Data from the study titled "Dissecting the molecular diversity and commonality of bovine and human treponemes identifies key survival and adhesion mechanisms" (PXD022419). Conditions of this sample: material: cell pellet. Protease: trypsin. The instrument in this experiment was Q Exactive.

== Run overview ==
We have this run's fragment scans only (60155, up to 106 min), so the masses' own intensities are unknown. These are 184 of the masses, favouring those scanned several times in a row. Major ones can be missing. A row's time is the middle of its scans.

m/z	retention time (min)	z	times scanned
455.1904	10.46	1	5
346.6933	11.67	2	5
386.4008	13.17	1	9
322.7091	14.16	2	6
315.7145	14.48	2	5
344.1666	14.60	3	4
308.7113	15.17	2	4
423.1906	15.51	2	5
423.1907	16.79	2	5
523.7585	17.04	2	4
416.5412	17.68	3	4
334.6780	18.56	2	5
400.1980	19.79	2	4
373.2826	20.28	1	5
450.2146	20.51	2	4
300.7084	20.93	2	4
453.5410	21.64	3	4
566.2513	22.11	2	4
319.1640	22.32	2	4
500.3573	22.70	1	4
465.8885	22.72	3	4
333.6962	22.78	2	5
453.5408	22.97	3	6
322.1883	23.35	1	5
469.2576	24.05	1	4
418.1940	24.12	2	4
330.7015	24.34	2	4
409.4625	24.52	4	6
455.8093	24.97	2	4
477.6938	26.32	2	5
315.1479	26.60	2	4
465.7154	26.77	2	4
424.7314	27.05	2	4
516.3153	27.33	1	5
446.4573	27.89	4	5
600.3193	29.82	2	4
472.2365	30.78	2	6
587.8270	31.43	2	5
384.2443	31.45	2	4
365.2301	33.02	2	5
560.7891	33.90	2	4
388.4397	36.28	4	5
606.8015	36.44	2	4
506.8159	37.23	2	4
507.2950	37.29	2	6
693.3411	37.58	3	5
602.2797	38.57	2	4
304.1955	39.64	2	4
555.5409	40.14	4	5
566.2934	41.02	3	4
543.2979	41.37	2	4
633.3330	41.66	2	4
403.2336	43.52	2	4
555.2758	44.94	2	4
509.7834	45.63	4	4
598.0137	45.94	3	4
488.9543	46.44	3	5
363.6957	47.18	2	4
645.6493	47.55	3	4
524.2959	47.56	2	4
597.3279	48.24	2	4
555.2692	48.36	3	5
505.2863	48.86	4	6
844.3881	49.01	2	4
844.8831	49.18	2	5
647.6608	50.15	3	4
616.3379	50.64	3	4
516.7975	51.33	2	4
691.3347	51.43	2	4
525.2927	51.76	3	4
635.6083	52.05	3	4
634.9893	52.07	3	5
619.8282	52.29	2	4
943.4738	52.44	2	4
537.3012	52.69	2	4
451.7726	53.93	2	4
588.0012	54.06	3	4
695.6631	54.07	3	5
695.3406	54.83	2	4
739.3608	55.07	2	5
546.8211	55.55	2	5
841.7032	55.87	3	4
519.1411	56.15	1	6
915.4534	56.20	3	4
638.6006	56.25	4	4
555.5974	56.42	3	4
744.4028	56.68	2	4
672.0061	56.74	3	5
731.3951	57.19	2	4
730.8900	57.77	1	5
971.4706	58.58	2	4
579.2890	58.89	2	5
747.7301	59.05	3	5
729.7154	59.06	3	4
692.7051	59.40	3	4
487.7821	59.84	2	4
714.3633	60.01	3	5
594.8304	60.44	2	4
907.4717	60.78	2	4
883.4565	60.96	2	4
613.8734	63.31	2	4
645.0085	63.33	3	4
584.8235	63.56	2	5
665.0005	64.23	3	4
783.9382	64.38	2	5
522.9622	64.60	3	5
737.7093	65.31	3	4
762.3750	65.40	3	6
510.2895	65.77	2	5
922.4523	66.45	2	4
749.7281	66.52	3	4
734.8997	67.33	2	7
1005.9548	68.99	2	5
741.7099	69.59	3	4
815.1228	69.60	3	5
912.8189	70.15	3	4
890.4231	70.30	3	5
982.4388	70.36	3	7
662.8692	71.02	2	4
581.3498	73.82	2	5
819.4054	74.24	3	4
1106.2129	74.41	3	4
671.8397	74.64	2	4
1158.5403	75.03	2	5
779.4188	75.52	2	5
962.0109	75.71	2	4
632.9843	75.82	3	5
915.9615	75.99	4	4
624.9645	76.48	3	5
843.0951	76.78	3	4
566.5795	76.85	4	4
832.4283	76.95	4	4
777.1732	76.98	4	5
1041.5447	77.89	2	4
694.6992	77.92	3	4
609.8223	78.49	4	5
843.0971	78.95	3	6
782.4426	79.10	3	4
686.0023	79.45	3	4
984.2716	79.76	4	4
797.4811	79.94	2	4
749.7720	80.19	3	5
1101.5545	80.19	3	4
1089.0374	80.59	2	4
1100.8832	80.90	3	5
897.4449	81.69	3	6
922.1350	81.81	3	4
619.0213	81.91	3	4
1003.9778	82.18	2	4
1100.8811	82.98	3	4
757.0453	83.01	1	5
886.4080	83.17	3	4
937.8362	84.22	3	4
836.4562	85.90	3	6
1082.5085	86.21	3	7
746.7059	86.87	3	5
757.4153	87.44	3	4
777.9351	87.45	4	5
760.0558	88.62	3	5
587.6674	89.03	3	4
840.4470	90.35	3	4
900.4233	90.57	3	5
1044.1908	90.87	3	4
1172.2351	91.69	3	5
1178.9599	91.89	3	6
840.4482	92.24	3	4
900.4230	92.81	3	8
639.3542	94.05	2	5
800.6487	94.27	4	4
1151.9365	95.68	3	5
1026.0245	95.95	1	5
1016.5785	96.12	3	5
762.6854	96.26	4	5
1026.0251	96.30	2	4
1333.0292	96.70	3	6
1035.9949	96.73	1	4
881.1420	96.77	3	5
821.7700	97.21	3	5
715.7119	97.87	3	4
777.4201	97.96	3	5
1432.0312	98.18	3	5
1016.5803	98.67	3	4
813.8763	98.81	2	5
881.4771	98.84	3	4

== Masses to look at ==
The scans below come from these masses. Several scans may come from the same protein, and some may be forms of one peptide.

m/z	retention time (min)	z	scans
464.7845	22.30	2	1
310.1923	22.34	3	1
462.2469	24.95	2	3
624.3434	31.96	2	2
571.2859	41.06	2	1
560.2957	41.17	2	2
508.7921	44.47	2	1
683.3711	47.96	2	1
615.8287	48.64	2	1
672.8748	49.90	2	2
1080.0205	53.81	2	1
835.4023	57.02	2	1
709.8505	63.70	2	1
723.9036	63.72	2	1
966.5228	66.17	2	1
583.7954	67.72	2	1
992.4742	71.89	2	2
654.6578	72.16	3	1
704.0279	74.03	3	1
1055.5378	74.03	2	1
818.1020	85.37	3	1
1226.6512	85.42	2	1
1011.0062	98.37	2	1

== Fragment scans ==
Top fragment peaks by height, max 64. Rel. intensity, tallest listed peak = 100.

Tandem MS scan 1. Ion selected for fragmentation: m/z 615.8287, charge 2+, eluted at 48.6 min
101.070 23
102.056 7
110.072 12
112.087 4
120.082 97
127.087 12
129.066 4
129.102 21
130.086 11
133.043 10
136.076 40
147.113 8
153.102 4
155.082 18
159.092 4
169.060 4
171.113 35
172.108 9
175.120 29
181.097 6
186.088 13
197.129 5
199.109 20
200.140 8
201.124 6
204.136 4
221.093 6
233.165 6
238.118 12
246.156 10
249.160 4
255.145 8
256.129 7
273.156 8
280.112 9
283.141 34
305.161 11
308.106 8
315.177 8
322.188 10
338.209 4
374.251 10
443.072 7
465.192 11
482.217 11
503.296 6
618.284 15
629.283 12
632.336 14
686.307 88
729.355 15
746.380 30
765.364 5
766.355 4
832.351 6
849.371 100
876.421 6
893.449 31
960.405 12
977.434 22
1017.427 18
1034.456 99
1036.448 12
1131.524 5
Best match: [Gln->pyro-Glu]-QLIFNEEARK (about even); [Gln->pyro-Glu]-QLLFNEEARK (about even)
Mass alone cannot separate the I and L versions.
Protein: Chaperonin GroEL (groL, A0A0B7GQ81, Treponema phagedenis)
Identified fragments, assuming the first: 147.113 y1, 374.251 y3, 503.296 y4, 632.336 y5, 746.380 y6, 893.449 y7, 338.209 b3, 129.102 y1-H2O, 130.086 y1-NH3, 729.355 y6-NH3, 876.421 y7-NH3, 197.129 a2, 101.070 imm. Q, 102.056 imm. E, 112.087 imm. R-NH3, 120.082 imm. F
Looks chimeric with: TPGQYGFC[Carbamidomethyl]FR, 2+, precursor 616.78. Ions: 175.120 y1, 199.109 b2, 256.129 b3, 322.188 y2, 482.217 y3, 629.283 y4, 686.307 y5, 849.371 y6, 977.434 y7, 1034.456 y8

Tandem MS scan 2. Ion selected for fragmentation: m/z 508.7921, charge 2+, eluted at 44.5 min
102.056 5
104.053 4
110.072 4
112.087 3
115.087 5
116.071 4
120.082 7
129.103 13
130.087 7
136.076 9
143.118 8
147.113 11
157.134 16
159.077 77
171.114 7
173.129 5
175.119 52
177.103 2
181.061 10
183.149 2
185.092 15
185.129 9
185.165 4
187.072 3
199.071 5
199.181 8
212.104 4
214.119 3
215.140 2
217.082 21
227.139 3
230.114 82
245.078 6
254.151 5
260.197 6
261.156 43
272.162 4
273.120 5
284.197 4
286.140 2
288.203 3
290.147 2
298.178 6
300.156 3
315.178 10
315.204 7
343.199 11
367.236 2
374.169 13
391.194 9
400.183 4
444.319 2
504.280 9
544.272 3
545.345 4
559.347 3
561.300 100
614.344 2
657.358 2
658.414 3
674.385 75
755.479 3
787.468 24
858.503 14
Best match: SAALLGITDR (almost certain)
Protein: peptidoglycan glycosyltransferase (FUT82_07635, A0AAE6ITC4, Treponema phagedenis)
Identified fragments: 175.119 y1, 290.147 y2, 391.194 y3, 504.280 y4, 561.300 y5, 674.385 y6, 787.468 y7, 858.503 y8, 159.077 b2, 230.114 b3, 343.199 b4, 273.120 y2-NH3, 374.169 y3-NH3, 544.272 y5-NH3, 657.358 y6-NH3, 212.104 b3-H2O, 315.204 a4, 143.118 LG-CO internal, 157.134 AL-CO internal, 171.114 LG internal, 185.129 AL internal, 199.071 TD-H2O internal, 215.140 IT internal, 217.082 TD internal, 254.151 GIT-H2O internal, 272.162 GIT internal, 284.197 LLG internal, 112.087 imm. R-NH3

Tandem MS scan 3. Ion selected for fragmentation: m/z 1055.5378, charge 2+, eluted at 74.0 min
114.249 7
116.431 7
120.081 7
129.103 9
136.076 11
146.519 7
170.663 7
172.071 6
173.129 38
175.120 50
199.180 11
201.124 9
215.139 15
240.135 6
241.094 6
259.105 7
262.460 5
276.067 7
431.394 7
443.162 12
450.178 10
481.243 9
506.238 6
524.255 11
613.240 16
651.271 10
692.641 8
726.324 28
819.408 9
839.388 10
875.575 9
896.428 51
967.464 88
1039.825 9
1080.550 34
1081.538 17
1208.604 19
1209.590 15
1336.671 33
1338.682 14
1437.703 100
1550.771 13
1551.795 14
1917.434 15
Best match: SLGGGSTLTQQIAGLLYC[Carbamidomethyl]DR (highly likely); SLGGGSTITQQIAGLLYC[Carbamidomethyl]DR (less likely)
Mass alone cannot separate the I and L versions.
Protein: peptidoglycan glycosyltransferase (FUT82_07635, A0AAE6ITC4, Treponema phagedenis)
Identified fragments, assuming the first: 175.120 y1, 450.178 y3, 613.240 y4, 726.324 y5, 896.428 y7, 967.464 y8, 1080.550 y9, 1208.604 y10, 1336.671 y11, 1437.703 y12, 201.124 b2, 240.135 b3-H2O, 173.129 a2, 172.071 GGG internal, 215.139 TL internal, 259.105 GGGS internal, 276.067 C[Carbamidomethyl]D internal, 136.076 imm. Y

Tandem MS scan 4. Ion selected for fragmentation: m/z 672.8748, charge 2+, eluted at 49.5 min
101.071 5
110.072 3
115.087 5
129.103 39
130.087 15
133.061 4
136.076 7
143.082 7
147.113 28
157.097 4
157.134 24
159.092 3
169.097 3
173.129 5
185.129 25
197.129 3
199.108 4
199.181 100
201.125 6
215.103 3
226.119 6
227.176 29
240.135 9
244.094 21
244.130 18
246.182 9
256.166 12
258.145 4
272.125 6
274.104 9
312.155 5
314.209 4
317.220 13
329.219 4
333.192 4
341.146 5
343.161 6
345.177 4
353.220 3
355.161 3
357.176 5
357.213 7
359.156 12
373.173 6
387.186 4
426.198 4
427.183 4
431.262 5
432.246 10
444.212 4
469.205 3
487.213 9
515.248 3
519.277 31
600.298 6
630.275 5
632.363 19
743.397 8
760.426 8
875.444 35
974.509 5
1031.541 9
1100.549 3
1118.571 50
Best match: LLSGVDQISN[Deamidated]AVK (almost certain)
Protein: Chaperonin GroEL (groL, A0A0B7GQ81, Treponema phagedenis)
Identified fragments: 147.113 y1, 246.182 y2, 317.220 y3, 432.246 y4, 519.277 y5, 632.363 y6, 760.426 y7, 875.444 y8, 974.509 y9, 1031.541 y10, 1118.571 y11, 227.176 b2, 314.209 b3, 129.103 y1-H2O, 130.087 y1-NH3, 743.397 y7-NH3, 353.220 b4-H2O, 199.181 a2, 157.097 GV internal, 173.129 LS-CO internal, 201.125 LS internal, 215.103 VD internal, 226.119 SGV-H2O internal, 240.135 LSG-H2O internal, 244.094 DQ internal, 244.130 SGV internal, 258.145 LSG internal, 272.125 GVD internal, 274.104 SN[Deamidated]A internal, 343.161 VDQ internal, 357.176 DQI internal, 357.213 LSGV internal, 359.156 SGVD internal, 373.173 SN[Deamidated]AV internal, 387.186 ISN[Deamidated]A internal, 444.212 DQIS internal, 101.071 imm. Q

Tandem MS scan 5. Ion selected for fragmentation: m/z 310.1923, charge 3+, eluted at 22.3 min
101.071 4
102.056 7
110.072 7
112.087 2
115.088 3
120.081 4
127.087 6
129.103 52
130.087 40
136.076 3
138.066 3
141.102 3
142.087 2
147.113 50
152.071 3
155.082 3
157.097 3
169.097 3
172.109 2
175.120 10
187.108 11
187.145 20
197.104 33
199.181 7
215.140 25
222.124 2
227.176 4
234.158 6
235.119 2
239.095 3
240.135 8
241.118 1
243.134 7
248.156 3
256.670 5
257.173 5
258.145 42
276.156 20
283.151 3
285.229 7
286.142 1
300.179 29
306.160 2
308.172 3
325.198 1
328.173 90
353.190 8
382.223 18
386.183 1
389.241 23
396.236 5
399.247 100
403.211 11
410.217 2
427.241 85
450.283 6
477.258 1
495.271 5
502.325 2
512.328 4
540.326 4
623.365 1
Best match: GRNVLLEK (almost certain)
Protein: Chaperonin GroEL (groL, A0A0B7GQ81, Treponema phagedenis)
Identified fragments: 147.113 y1, 276.156 y2, 389.241 y3, 502.325 y4, 328.173 b3, 427.241 b4, 540.326 b5, 129.103 y1-H2O, 130.087 y1-NH3, 258.145 y2-H2O, 197.104 b2-NH3, 410.217 b4-NH3, 300.179 a3, 399.247 a4, 512.328 a5, 199.181 LL-CO internal, 215.140 LE-CO internal, 227.176 LL internal, 243.134 LE internal, 102.056 imm. E, 112.087 imm. R-NH3

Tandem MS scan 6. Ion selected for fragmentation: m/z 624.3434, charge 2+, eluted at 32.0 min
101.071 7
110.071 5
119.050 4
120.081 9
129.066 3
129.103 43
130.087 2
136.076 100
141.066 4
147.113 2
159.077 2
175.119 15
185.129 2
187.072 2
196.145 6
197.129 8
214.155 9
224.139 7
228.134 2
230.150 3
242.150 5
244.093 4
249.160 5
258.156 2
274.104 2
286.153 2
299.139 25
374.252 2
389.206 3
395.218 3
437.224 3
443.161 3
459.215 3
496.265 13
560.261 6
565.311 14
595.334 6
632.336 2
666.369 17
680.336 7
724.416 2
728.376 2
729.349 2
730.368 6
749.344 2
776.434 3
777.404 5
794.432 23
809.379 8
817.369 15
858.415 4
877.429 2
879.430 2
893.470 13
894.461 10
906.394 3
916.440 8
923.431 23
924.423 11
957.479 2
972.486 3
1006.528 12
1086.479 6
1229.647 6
Best match: QLIFNEEARK (about even); QLLFNEEARK (about even)
Mass alone cannot separate the I and L versions.
Protein: Chaperonin GroEL (groL, A0A0B7GQ81, Treponema phagedenis)
Identified fragments, assuming the first: 147.113 y1, 374.252 y3, 632.336 y5, 1006.528 y8, 242.150 b2, 129.103 y1-H2O, 130.087 y1-NH3, 728.376 y6-H2O, 729.349 y6-NH3, 224.139 b2-H2O, 101.071 a1, 214.155 a2, 120.081 imm. F
Looks chimeric with: TKGEAGTGDVVQAVTHM[Oxidation]R, 3+, precursor 624.98. Ions: 175.119 y1, 230.150 b2, 459.215 y3, 560.261 y4, 730.368 y6, 817.369 b9, 916.440 b10

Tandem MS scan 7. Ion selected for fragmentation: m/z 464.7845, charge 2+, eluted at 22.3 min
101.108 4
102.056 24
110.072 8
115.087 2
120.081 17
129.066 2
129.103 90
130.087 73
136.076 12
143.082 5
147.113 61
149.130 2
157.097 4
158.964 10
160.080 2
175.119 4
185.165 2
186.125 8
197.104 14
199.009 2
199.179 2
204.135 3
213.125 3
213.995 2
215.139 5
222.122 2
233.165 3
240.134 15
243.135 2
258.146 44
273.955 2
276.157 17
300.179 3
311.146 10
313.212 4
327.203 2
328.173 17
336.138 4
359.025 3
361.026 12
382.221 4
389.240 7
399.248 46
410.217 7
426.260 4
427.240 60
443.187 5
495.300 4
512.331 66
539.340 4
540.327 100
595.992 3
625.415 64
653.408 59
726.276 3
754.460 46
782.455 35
Same neutral mass as scan 5, in a different charge state and at about the same time. Shared peaks include scan 5's b3, b4, b5, y1, y2 and y3.
Best match: GRNVLLEK (almost certain)
Protein: Chaperonin GroEL (groL, A0A0B7GQ81, Treponema phagedenis)
Identified fragments: 147.113 y1, 276.157 y2, 389.240 y3, 328.173 b3, 427.240 b4, 540.327 b5, 653.408 b6, 327.203 b6^2, 782.455 b7, 129.103 y1-H2O, 130.087 y1-NH3, 258.146 y2-H2O, 197.104 b2-NH3, 311.146 b3-NH3, 410.217 b4-NH3, 300.179 a3, 399.248 a4, 512.331 a5, 625.415 a6, 754.460 a7, 215.139 LE-CO internal, 243.135 LE internal, 101.108 imm. K, 102.056 imm. E

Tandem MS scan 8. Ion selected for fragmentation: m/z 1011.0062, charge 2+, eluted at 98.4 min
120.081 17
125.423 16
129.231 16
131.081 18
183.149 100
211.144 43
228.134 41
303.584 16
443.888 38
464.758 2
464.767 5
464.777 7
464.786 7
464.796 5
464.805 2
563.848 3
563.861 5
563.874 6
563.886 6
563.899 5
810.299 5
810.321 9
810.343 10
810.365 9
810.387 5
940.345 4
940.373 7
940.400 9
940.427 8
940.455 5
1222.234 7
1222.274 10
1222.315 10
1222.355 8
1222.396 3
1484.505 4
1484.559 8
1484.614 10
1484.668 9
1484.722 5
Best match: LNPLVDMMALIC[Carbamidomethyl]GMDSLK (about even)
Protein: peptidoglycan glycosyltransferase (FUT82_07635, A0AAE6ITC4, Treponema phagedenis), if the peptide is right
Identified fragments: 810.343 y7, 1484.668 y13, 228.134 b2

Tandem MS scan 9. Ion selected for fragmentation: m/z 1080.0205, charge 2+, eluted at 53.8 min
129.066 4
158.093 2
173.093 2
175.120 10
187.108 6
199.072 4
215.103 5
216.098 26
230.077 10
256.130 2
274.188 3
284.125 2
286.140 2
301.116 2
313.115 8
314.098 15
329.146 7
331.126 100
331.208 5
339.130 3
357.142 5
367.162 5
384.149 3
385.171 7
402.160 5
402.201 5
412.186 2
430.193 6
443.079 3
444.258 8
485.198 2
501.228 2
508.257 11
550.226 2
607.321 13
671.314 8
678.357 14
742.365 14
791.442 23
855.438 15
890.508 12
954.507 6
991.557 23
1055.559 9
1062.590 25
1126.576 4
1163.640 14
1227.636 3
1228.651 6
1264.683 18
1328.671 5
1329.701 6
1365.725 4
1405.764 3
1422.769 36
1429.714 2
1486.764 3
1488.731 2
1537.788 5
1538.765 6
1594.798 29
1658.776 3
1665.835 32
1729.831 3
Best match: TNDVAGDGTTTATVLAYSM[Oxidation]VR (almost certain)
Protein: Chaperonin GroEL (groL, A0A0B7GQ81, Treponema phagedenis)
Identified fragments: 175.120 y1, 274.188 y2, 508.257 y4, 671.314 y5, 742.365 y6, 855.438 y7, 954.507 y8, 1055.559 y9, 1126.576 y10, 1227.636 y11, 1328.671 y12, 1429.714 y13, 1486.764 y14, 1658.776 y16, 1729.831 y17, 216.098 b2, 331.126 b3, 430.193 b4, 501.228 b5, 1488.731 b16, 158.093 y1-NH3, 444.258 y4-CH4SO, 607.321 y5-CH4SO, 678.357 y6-CH4SO, 791.442 y7-CH4SO, 890.508 y8-CH4SO, 991.557 y9-CH4SO, 1062.590 y10-CH4SO, 1163.640 y11-CH4SO, 1264.683 y12-CH4SO, 1537.788 y15-CH4SO, 1594.798 y16-CH4SO, 1665.835 y17-CH4SO, 199.072 b2-NH3, 313.115 b3-H2O, 314.098 b3-NH3, 412.186 b4-H2O, 402.201 a4, 129.066 AG internal, 173.093 TA internal, 187.108 DV-CO internal, 215.103 DV internal, 230.077 ND internal, 286.140 DVA internal, 301.116 AGDG internal, 329.146 NDV internal

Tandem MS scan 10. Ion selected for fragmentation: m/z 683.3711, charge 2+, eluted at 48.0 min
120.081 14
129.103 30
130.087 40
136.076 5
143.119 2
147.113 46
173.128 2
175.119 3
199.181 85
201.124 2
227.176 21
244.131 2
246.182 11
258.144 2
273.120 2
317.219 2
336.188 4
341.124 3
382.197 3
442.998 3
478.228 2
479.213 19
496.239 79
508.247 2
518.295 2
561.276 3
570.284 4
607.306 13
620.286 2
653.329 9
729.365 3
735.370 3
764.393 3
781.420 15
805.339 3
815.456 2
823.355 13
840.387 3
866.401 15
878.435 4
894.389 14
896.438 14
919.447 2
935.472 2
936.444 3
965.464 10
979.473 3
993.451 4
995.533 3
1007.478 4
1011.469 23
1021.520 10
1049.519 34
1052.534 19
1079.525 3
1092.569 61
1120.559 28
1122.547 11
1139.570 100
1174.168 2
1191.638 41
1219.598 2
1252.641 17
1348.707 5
Relative to scan 4, the neutral mass is about 20.99 Da heavier. The peaks in common include that scan's b2, y1, y2 and y3. Shifted by that mass: that scan's y8 to 896.438, y10 to 1052.534, y11 to 1139.570.
Best match: LLSGVDQISNAVK + a sodium ion in place of a proton (+21.982 Da) (site open) (highly likely)
Protein: Chaperonin GroEL (groL, A0A0B7GQ81, Treponema phagedenis)
Identified fragments: 147.113 y1, 246.182 y2, 317.219 y3, 518.295 y5, 896.438 y8, 1052.534 y10, 1139.570 y11, 570.284 y11^2, 1252.641 y12, 227.176 b2, 607.306 b6, 735.370 b7, 935.472 b9, 1049.519 b10, 1120.559 b11, 129.103 y1-H2O, 130.087 y1-NH3, 878.435 y8-H2O, 1122.547 y11-NH3, 561.276 y11-H2O^2, 199.181 a2, 1092.569 a11, 173.128 LS-CO internal, 201.124 LS internal, 244.131 SGV internal, 258.144 LSG internal, 273.120 SNA internal, 478.228 VD[Cation:Na]QI internal

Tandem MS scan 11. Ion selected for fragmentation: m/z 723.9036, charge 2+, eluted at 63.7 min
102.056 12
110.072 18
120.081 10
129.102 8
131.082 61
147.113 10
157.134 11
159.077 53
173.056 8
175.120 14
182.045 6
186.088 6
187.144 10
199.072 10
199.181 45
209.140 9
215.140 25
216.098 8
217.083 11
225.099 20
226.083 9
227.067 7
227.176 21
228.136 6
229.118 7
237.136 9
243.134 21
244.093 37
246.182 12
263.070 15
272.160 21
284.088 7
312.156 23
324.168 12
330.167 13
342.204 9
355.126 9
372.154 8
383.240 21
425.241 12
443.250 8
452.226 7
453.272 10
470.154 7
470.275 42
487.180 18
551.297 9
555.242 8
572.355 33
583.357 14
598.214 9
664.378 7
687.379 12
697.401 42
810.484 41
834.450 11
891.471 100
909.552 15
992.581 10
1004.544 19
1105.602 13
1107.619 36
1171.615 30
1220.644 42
Best match: ILDTIGFDAVINR (almost certain)
Protein: peptidoglycan glycosyltransferase (FUT82_07635, A0AAE6ITC4, Treponema phagedenis)
Identified fragments: 175.120 y1, 572.355 y5, 687.379 y6, 834.450 y7, 891.471 y8, 1004.544 y9, 1105.602 y10, 1220.644 y11, 227.176 b2, 342.204 b3, 443.250 b4, 425.241 b4-H2O, 199.181 a2, 312.156 LDT-H2O internal, 330.167 LDT internal, 120.081 imm. F
Looks chimeric with: SALEDGANEIDM[Oxidation]VINISHVK, 3+, precursor 724.36. Ions: 147.113 y1, 159.077 b2, 246.182 y2, 272.160 b3, 383.240 y3, 470.275 y4, 583.357 y5, 697.401 y6, 810.484 y7, 909.552 y8, 1171.615 y10

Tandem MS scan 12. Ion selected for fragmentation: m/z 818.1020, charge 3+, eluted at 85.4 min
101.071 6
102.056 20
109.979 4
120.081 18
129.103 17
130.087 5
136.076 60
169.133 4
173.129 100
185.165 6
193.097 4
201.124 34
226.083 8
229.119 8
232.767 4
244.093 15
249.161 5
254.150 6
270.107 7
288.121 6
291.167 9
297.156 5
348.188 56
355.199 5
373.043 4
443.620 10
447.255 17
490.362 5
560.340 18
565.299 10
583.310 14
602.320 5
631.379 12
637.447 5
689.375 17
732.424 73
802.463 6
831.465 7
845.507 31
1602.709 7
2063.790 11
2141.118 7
Best match: TVEGTLISLENETGYITALVGGSK (highly likely)
Protein: peptidoglycan glycosyltransferase (FUT82_07635, A0AAE6ITC4, Treponema phagedenis)
Identified fragments: 291.167 y3, 348.188 y4, 447.255 y5, 560.340 y6, 631.379 y7, 732.424 y8, 845.507 y9, 201.124 b2, 129.103 y1-H2O, 130.087 y1-NH3, 583.310 b6-H2O, 173.129 a2, 226.083 EN-H2O internal, 229.119 VE internal, 244.093 EN internal, 270.107 EGT-H2O internal, 288.121 EGT internal, 102.056 imm. E, 136.076 imm. Y

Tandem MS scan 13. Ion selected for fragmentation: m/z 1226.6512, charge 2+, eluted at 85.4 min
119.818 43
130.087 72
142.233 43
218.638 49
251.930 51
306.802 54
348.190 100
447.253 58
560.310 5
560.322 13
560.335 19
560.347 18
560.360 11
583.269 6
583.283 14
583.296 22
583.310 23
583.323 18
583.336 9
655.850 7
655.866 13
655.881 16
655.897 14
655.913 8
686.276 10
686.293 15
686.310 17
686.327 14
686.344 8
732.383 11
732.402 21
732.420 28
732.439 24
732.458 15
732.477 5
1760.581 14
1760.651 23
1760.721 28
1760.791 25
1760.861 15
Same neutral mass as scan 12, at another charge and at about the same time. The peaks in common include that scan's y4, y5, y6 and y8.
Best match: TVEGTLISLENETGYITALVGGSK (about even)
Protein: peptidoglycan glycosyltransferase (FUT82_07635, A0AAE6ITC4, Treponema phagedenis), if the peptide is right
Identified fragments: 348.190 y4, 447.253 y5, 560.335 y6, 732.420 y8, 130.087 y1-NH3, 583.310 b6-H2O

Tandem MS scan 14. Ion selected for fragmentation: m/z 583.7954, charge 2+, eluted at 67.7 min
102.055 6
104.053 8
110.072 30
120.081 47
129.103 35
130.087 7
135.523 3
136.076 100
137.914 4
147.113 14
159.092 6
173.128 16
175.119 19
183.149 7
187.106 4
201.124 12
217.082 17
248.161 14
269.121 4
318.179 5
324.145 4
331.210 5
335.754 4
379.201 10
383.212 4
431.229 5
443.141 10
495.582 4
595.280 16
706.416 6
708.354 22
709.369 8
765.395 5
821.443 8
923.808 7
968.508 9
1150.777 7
Best match: [Gln->pyro-Glu]-QAYILSEMTK (almost certain)
Protein: peptidoglycan glycosyltransferase (FUT82_07635, A0AAE6ITC4, Treponema phagedenis)
Identified fragments: 147.113 y1, 248.161 y2, 379.201 y3, 595.280 y5, 708.354 y6, 821.443 y7, 129.103 y1-H2O, 130.087 y1-NH3, 173.128 LS-CO internal, 201.124 LS internal, 217.082 SE internal, 102.055 imm. E, 104.053 imm. M, 136.076 imm. Y

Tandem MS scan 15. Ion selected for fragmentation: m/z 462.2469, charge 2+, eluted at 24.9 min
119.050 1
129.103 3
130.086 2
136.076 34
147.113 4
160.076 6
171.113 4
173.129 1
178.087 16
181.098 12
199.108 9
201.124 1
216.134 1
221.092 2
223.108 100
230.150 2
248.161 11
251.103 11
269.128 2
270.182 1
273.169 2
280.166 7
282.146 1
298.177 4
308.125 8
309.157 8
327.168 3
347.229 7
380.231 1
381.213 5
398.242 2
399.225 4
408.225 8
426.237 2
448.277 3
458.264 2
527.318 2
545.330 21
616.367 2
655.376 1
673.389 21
Best match: SYGAPTVTK (almost certain)
Protein: Chaperonin GroEL (groL, A0A0B7GQ81, Treponema phagedenis)
Identified fragments: 147.113 y1, 248.161 y2, 347.229 y3, 448.277 y4, 545.330 y5, 273.169 y5^2, 616.367 y6, 673.389 y7, 251.103 b2, 308.125 b3, 129.103 y1-H2O, 130.086 y1-NH3, 230.150 y2-H2O, 527.318 y5-H2O, 655.376 y7-H2O, 223.108 a2, 171.113 PT-CO internal, 173.129 TV-CO internal, 181.098 PT-H2O internal, 199.108 PT internal, 201.124 TV internal, 221.092 YG internal, 280.166 PTV-H2O internal, 298.177 PTV internal, 327.168 GAPT internal, 399.225 PTVT internal, 136.076 imm. Y

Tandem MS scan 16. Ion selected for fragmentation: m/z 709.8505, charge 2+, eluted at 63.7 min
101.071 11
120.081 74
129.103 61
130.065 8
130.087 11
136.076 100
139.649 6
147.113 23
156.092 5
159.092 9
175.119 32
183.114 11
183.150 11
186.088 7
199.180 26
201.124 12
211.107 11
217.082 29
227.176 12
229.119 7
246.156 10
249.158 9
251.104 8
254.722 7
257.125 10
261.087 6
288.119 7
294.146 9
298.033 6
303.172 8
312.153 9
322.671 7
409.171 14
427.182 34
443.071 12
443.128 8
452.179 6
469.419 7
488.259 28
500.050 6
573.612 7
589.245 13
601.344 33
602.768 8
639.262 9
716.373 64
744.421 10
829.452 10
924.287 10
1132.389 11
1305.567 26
Best match: [Gln->pyro-Glu]-QVTDYIDIANQR (almost certain)
Protein: peptidoglycan glycosyltransferase (FUT82_07635, A0AAE6ITC4, Treponema phagedenis)
Identified fragments: 175.119 y1, 303.172 y2, 488.259 y4, 601.344 y5, 716.373 y6, 829.452 y7, 211.107 b2, 312.153 b3, 427.182 b4, 294.146 b3-H2O, 409.171 b4-H2O, 183.114 a2, 186.088 AN internal, 201.124 VT internal, 217.082 TD internal, 229.119 ID internal, 101.071 imm. Q, 136.076 imm. Y

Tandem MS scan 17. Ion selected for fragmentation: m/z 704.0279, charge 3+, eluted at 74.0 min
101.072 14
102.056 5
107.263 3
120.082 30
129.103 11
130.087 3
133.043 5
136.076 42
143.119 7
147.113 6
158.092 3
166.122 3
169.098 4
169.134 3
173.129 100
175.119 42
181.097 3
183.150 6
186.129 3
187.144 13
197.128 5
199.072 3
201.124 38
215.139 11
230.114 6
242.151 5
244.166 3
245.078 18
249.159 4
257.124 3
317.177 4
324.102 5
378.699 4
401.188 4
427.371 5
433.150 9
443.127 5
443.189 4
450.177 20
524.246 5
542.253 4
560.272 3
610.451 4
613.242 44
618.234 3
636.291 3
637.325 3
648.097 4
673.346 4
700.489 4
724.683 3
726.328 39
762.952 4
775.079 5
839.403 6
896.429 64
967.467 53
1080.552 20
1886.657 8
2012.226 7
The same neutral mass as scan 3, in a different charge state and at about the same time. Recurring here: that scan's b2, y1, y3, y4, y5, y7, y8 and y9.
Best match: SLGGGSTLTQQIAGLLYC[Carbamidomethyl]DR (highly likely); SLGGGSTITQQIAGLLYC[Carbamidomethyl]DR (less likely)
Mass alone cannot separate the I and L versions.
Protein: peptidoglycan glycosyltransferase (FUT82_07635, A0AAE6ITC4, Treponema phagedenis)
Identified fragments, assuming the first: 175.119 y1, 450.177 y3, 613.242 y4, 726.328 y5, 839.403 y6, 896.429 y7, 967.467 y8, 1080.552 y9, 201.124 b2, 560.272 b7, 673.346 b8, 158.092 y1-NH3, 433.150 y3-NH3, 542.253 b7-H2O, 173.129 a2, 187.144 TL-CO internal, 197.128 TL-H2O internal, 215.139 TL internal, 230.114 TQ internal, 242.151 QI internal, 257.124 QQ internal, 324.102 YC[Carbamidomethyl] internal, 101.072 imm. Q, 133.043 imm. C(cam), 136.076 imm. Y

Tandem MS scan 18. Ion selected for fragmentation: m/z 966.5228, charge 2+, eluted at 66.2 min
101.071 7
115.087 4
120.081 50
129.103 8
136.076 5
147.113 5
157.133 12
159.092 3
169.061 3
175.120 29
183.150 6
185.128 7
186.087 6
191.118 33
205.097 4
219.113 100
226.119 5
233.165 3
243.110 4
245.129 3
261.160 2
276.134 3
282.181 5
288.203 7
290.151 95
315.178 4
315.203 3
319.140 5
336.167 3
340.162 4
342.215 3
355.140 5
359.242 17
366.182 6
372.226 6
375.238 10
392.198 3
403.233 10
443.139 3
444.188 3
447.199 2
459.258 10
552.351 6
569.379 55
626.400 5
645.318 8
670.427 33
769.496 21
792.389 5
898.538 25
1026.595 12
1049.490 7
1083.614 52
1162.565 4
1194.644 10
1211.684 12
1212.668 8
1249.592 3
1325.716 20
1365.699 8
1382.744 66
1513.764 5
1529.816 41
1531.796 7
Best match: AFAIFGNQGQEVTPIAIR (almost certain)
Protein: peptidoglycan glycosyltransferase (FUT82_07635, A0AAE6ITC4, Treponema phagedenis)
Identified fragments: 175.120 y1, 288.203 y2, 359.242 y3, 569.379 y5, 670.427 y6, 769.496 y7, 898.538 y8, 1026.595 y9, 1083.614 y10, 1211.684 y11, 1325.716 y12, 1382.744 y13, 1529.816 y14, 219.113 b2, 290.151 b3, 403.233 b4, 342.215 y3-NH3, 552.351 y5-NH3, 1194.644 y11-NH3, 191.118 a2, 375.238 a4, 157.133 AI-CO internal, 185.128 AI internal, 186.087 QG internal, 205.097 FG internal, 233.165 IF-CO internal, 243.110 NQ internal, 261.160 IF internal, 282.181 PIA internal, 319.140 FGN internal, 447.199 FGNQ internal, 101.071 imm. Q, 120.081 imm. F

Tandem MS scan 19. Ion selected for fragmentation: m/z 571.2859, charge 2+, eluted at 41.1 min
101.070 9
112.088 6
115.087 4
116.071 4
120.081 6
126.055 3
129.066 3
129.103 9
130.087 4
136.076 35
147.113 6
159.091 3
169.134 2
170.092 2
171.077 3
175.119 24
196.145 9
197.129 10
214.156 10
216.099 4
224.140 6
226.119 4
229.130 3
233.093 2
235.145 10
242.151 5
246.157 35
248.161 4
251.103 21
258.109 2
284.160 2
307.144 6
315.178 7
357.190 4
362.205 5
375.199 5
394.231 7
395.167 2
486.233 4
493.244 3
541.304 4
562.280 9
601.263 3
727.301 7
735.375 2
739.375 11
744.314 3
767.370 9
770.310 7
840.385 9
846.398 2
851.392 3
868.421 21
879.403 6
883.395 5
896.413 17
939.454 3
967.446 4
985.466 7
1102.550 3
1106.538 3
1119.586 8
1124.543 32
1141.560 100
Best match: QLIFNEEAR plus a sodium ion in place of a proton (+21.982 Da), site not determined (more likely than not); QLLFNEEAR with a sodium ion in place of a proton (+21.982 Da) (unlocalised) (less likely)
Mass alone cannot separate the I and L versions.
Protein: Chaperonin GroEL (groL, A0A0B7GQ81, Treponema phagedenis)
Identified fragments, assuming the first: 175.119 y1, 246.157 y2, 375.199 y3, 242.151 b2, 767.370 b6, 896.413 b7, 967.446 b8, 229.130 y2-NH3, 357.190 y3-H2O, 770.310 y6-NH3, 883.395 y7-NH3, 224.140 b2-H2O, 101.070 a1, 214.156 a2, 739.375 a6, 868.421 a7, 939.454 a8, 562.280 prec-H2O^2, 1141.560 prec, 112.088 imm. R-NH3, 120.081 imm. F

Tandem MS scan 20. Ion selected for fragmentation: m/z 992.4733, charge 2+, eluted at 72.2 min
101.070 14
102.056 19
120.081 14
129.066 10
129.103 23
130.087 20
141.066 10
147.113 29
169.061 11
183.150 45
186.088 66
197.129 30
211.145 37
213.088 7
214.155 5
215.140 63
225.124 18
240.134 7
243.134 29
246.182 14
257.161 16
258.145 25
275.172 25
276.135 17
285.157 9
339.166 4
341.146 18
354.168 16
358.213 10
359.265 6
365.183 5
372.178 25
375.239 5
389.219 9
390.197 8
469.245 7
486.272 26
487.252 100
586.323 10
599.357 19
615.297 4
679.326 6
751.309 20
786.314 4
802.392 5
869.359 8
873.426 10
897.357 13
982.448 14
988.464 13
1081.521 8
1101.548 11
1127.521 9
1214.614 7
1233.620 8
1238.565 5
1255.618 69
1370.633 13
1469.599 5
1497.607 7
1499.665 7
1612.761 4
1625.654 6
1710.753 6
Best match: EIELEDPFENMGAQLVK with a sodium ion in place of a proton (+21.982 Da) (unlocalised) (highly likely)
Protein: Chaperonin GroEL (groL, A0A0B7GQ81, Treponema phagedenis)
Identified fragments: 147.113 y1, 246.182 y2, 359.265 y3, 1255.618 y11, 1370.633 y12, 1499.665 y13, 1612.761 y14, 243.134 b2, 372.178 b3, 1497.607 b13, 1625.654 b14, 129.103 y1-H2O, 130.087 y1-NH3, 1238.565 y11-NH3, 225.124 b2-H2O, 354.168 b3-H2O, 102.056 a1, 215.140 a2, 101.070 imm. Q, 120.081 imm. F

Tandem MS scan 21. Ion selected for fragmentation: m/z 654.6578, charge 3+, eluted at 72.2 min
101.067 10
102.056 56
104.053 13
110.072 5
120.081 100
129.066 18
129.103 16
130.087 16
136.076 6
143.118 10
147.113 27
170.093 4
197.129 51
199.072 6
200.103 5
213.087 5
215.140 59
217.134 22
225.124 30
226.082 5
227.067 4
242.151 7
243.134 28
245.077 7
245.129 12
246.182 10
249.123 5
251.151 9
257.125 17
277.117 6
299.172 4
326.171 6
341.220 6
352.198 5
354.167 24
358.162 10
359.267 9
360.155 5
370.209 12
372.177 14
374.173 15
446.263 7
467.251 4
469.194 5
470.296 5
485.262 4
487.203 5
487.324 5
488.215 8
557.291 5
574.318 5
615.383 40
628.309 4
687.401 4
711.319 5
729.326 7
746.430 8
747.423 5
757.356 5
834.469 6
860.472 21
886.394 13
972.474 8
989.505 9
Against scan 20, the neutral mass is about 21.98 Da lighter. The peaks in common include that scan's b2, b3, y1, y2 and y3.
Best match: EIELEDPFENMGAQLVK (almost certain)
Protein: Chaperonin GroEL (groL, A0A0B7GQ81, Treponema phagedenis)
Identified fragments: 147.113 y1, 246.182 y2, 359.267 y3, 487.324 y4, 615.383 y6, 746.430 y7, 860.472 y8, 989.505 y9, 243.134 b2, 372.177 b3, 485.262 b4, 729.326 b6, 129.103 y1-H2O, 130.087 y1-NH3, 470.296 y4-NH3, 972.474 y9-NH3, 225.124 b2-H2O, 354.167 b3-H2O, 467.251 b4-H2O, 711.319 b6-H2O, 102.056 a1, 215.140 a2, 129.066 GA internal, 200.103 AQ internal, 213.087 DP internal, 217.134 PF-CO internal, 227.067 ED-H2O internal, 242.151 QL internal, 245.077 ED internal, 245.129 PF internal, 249.123 FE-CO internal, 257.125 GAQ internal, 277.117 FE internal, 341.220 QLV internal, 358.162 LED internal, 360.155 DPF internal, 370.209 GAQL internal, 374.173 PFE internal, 487.203 ELED internal, 488.215 PFEN internal, 104.053 imm. M, 120.081 imm. F
Looks chimeric with: LHTFEEEIEFIQGLEK, 3+, precursor 654.67. Ions: 251.151 b2, 352.198 b3, 446.263 y4, 574.318 y5, 628.309 b5, 687.401 y6, 757.356 b6, 834.469 y7, 886.394 b7

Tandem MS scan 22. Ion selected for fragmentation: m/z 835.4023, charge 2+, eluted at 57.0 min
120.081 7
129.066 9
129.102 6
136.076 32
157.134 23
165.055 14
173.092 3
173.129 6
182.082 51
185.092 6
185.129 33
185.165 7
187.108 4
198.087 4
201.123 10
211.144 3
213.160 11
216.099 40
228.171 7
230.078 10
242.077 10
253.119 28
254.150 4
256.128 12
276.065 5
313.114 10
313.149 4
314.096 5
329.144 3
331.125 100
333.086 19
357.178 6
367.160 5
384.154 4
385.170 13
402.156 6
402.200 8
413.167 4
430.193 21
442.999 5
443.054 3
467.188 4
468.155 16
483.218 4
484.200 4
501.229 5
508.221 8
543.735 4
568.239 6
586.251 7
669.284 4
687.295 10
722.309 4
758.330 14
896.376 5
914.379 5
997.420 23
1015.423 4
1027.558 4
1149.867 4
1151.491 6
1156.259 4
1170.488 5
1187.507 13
Relative to scan 9, the neutral mass is about 489.24 Da lighter. Recurring here: scan 9's b2, b3, b4 and b5. Shifted by that mass: scan 9's y5 to 182.082 (y1 here).
Best match: TNDVAGDGTTTATVLAY (highly likely)
Protein: Chaperonin GroEL (groL, A0A0B7GQ81, Treponema phagedenis)
Identified fragments: 182.082 y1, 253.119 y2, 216.099 b2, 331.125 b3, 430.193 b4, 501.229 b5, 198.087 b2-H2O, 313.114 b3-H2O, 314.096 b3-NH3, 413.167 b4-NH3, 483.218 b5-H2O, 484.200 b5-NH3, 914.379 b10-H2O, 1015.423 b11-H2O, 1187.507 b13-H2O, 402.200 a4, 129.066 AG internal, 157.134 LA-CO internal, 173.092 TA internal, 173.129 TV-CO internal, 185.129 LA internal, 185.165 VL-CO internal, 201.123 TV internal, 213.160 VL internal, 230.078 ND internal, 329.144 NDV internal, 136.076 imm. Y

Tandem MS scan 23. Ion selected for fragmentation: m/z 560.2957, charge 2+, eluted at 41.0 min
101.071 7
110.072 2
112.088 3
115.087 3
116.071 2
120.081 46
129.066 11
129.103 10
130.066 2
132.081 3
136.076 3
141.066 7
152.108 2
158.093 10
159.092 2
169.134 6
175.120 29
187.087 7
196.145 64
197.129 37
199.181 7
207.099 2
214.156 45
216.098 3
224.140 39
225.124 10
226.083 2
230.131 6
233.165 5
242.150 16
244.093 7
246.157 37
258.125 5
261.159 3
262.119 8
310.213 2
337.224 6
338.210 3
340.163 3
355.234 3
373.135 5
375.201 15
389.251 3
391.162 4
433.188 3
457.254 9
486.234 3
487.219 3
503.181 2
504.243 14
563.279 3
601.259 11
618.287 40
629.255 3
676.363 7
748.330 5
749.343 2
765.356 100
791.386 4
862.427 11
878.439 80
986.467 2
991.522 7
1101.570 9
Best match: QLIFNEEAR (about even); QLLFNEEAR (about even)
Mass alone cannot separate the I and L versions.
Protein: Chaperonin GroEL (groL, A0A0B7GQ81, Treponema phagedenis)
Identified fragments, assuming the first: 175.120 y1, 246.157 y2, 375.201 y3, 504.243 y4, 618.287 y5, 765.356 y6, 878.439 y7, 991.522 y8, 242.150 b2, 355.234 b3, 158.093 y1-NH3, 486.234 y4-H2O, 487.219 y4-NH3, 601.259 y5-NH3, 748.330 y6-NH3, 224.140 b2-H2O, 225.124 b2-NH3, 337.224 b3-H2O, 338.210 b3-NH3, 101.071 a1, 214.156 a2, 216.098 NE-CO internal, 226.083 NE-H2O internal, 233.165 IF-CO internal, 244.093 NE internal, 261.159 IF internal, 262.119 FN internal, 373.135 NEE internal, 391.162 FNE internal, 112.088 imm. R-NH3, 120.081 imm. F

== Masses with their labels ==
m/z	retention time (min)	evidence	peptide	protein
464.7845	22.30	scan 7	GRNVLLEK	groL
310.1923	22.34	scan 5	GRNVLLEK	groL
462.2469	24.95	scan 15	SYGAPTVTK	groL
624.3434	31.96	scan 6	QLIFNEEARK (I or L uncertain)	groL
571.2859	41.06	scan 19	QLIFNEEAR, carrying a sodium ion in place of a proton (+21.982 Da) at an undetermined site (I or L uncertain)	groL
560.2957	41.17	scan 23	QLIFNEEAR (I or L uncertain)	groL
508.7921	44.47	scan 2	SAALLGITDR	peptidoglycan glycosyltransferase (A0AAE6ITC4)
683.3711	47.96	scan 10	LLSGVDQISNAVK plus a sodium ion in place of a proton (+21.982 Da), site not determined	groL
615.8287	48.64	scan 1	[Gln->pyro-Glu]-QLIFNEEARK (I or L uncertain)	groL
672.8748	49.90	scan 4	LLSGVDQISN[Deamidated]AVK	groL
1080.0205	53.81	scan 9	TNDVAGDGTTTATVLAYSM[Oxidation]VR	groL
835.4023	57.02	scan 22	TNDVAGDGTTTATVLAY	groL
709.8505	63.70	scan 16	[Gln->pyro-Glu]-QVTDYIDIANQR	peptidoglycan glycosyltransferase (A0AAE6ITC4)
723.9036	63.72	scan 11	ILDTIGFDAVINR	peptidoglycan glycosyltransferase (A0AAE6ITC4)
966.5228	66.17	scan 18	AFAIFGNQGQEVTPIAIR	peptidoglycan glycosyltransferase (A0AAE6ITC4)
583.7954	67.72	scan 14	[Gln->pyro-Glu]-QAYILSEMTK	peptidoglycan glycosyltransferase (A0AAE6ITC4)
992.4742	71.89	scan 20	EIELEDPFENMGAQLVK and a sodium ion in place of a proton (+21.982 Da), position not fixed by the fragments	groL
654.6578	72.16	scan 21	EIELEDPFENMGAQLVK	groL
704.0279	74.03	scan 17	SLGGGSTLTQQIAGLLYC[Carbamidomethyl]DR	peptidoglycan glycosyltransferase (A0AAE6ITC4)
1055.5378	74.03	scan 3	SLGGGSTLTQQIAGLLYC[Carbamidomethyl]DR	peptidoglycan glycosyltransferase (A0AAE6ITC4)
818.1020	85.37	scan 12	TVEGTLISLENETGYITALVGGSK	peptidoglycan glycosyltransferase (A0AAE6ITC4)
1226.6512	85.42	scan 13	TVEGTLISLENETGYITALVGGSK (uncertain)	peptidoglycan glycosyltransferase (A0AAE6ITC4), if the peptide is right
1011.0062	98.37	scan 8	LNPLVDMMALIC[Carbamidomethyl]GMDSLK (uncertain)	peptidoglycan glycosyltransferase (A0AAE6ITC4), if the peptide is right

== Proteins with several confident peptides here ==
- Scans 1, 4, 5, 6, 7, 9, 10, 15, 19, 20, 21, 22 and 23: 8 peptides of Chaperonin GroEL (groL, A0A0B7GQ81, Treponema phagedenis). These scans cover residues 4-13, 15-27, 34-50, 58-74 and 80-100 of its 544 residues.
- Scans 2, 3, 11, 12, 14, 16, 17 and 18: 7 peptides of peptidoglycan glycosyltransferase (FUT82_07635, A0AAE6ITC4, Treponema phagedenis). These scans cover residues 115-134, 224-233, 313-324, 409-432, 517-539 and 567-584 of its 909 residues. Scans 8 and 13 may belong here too.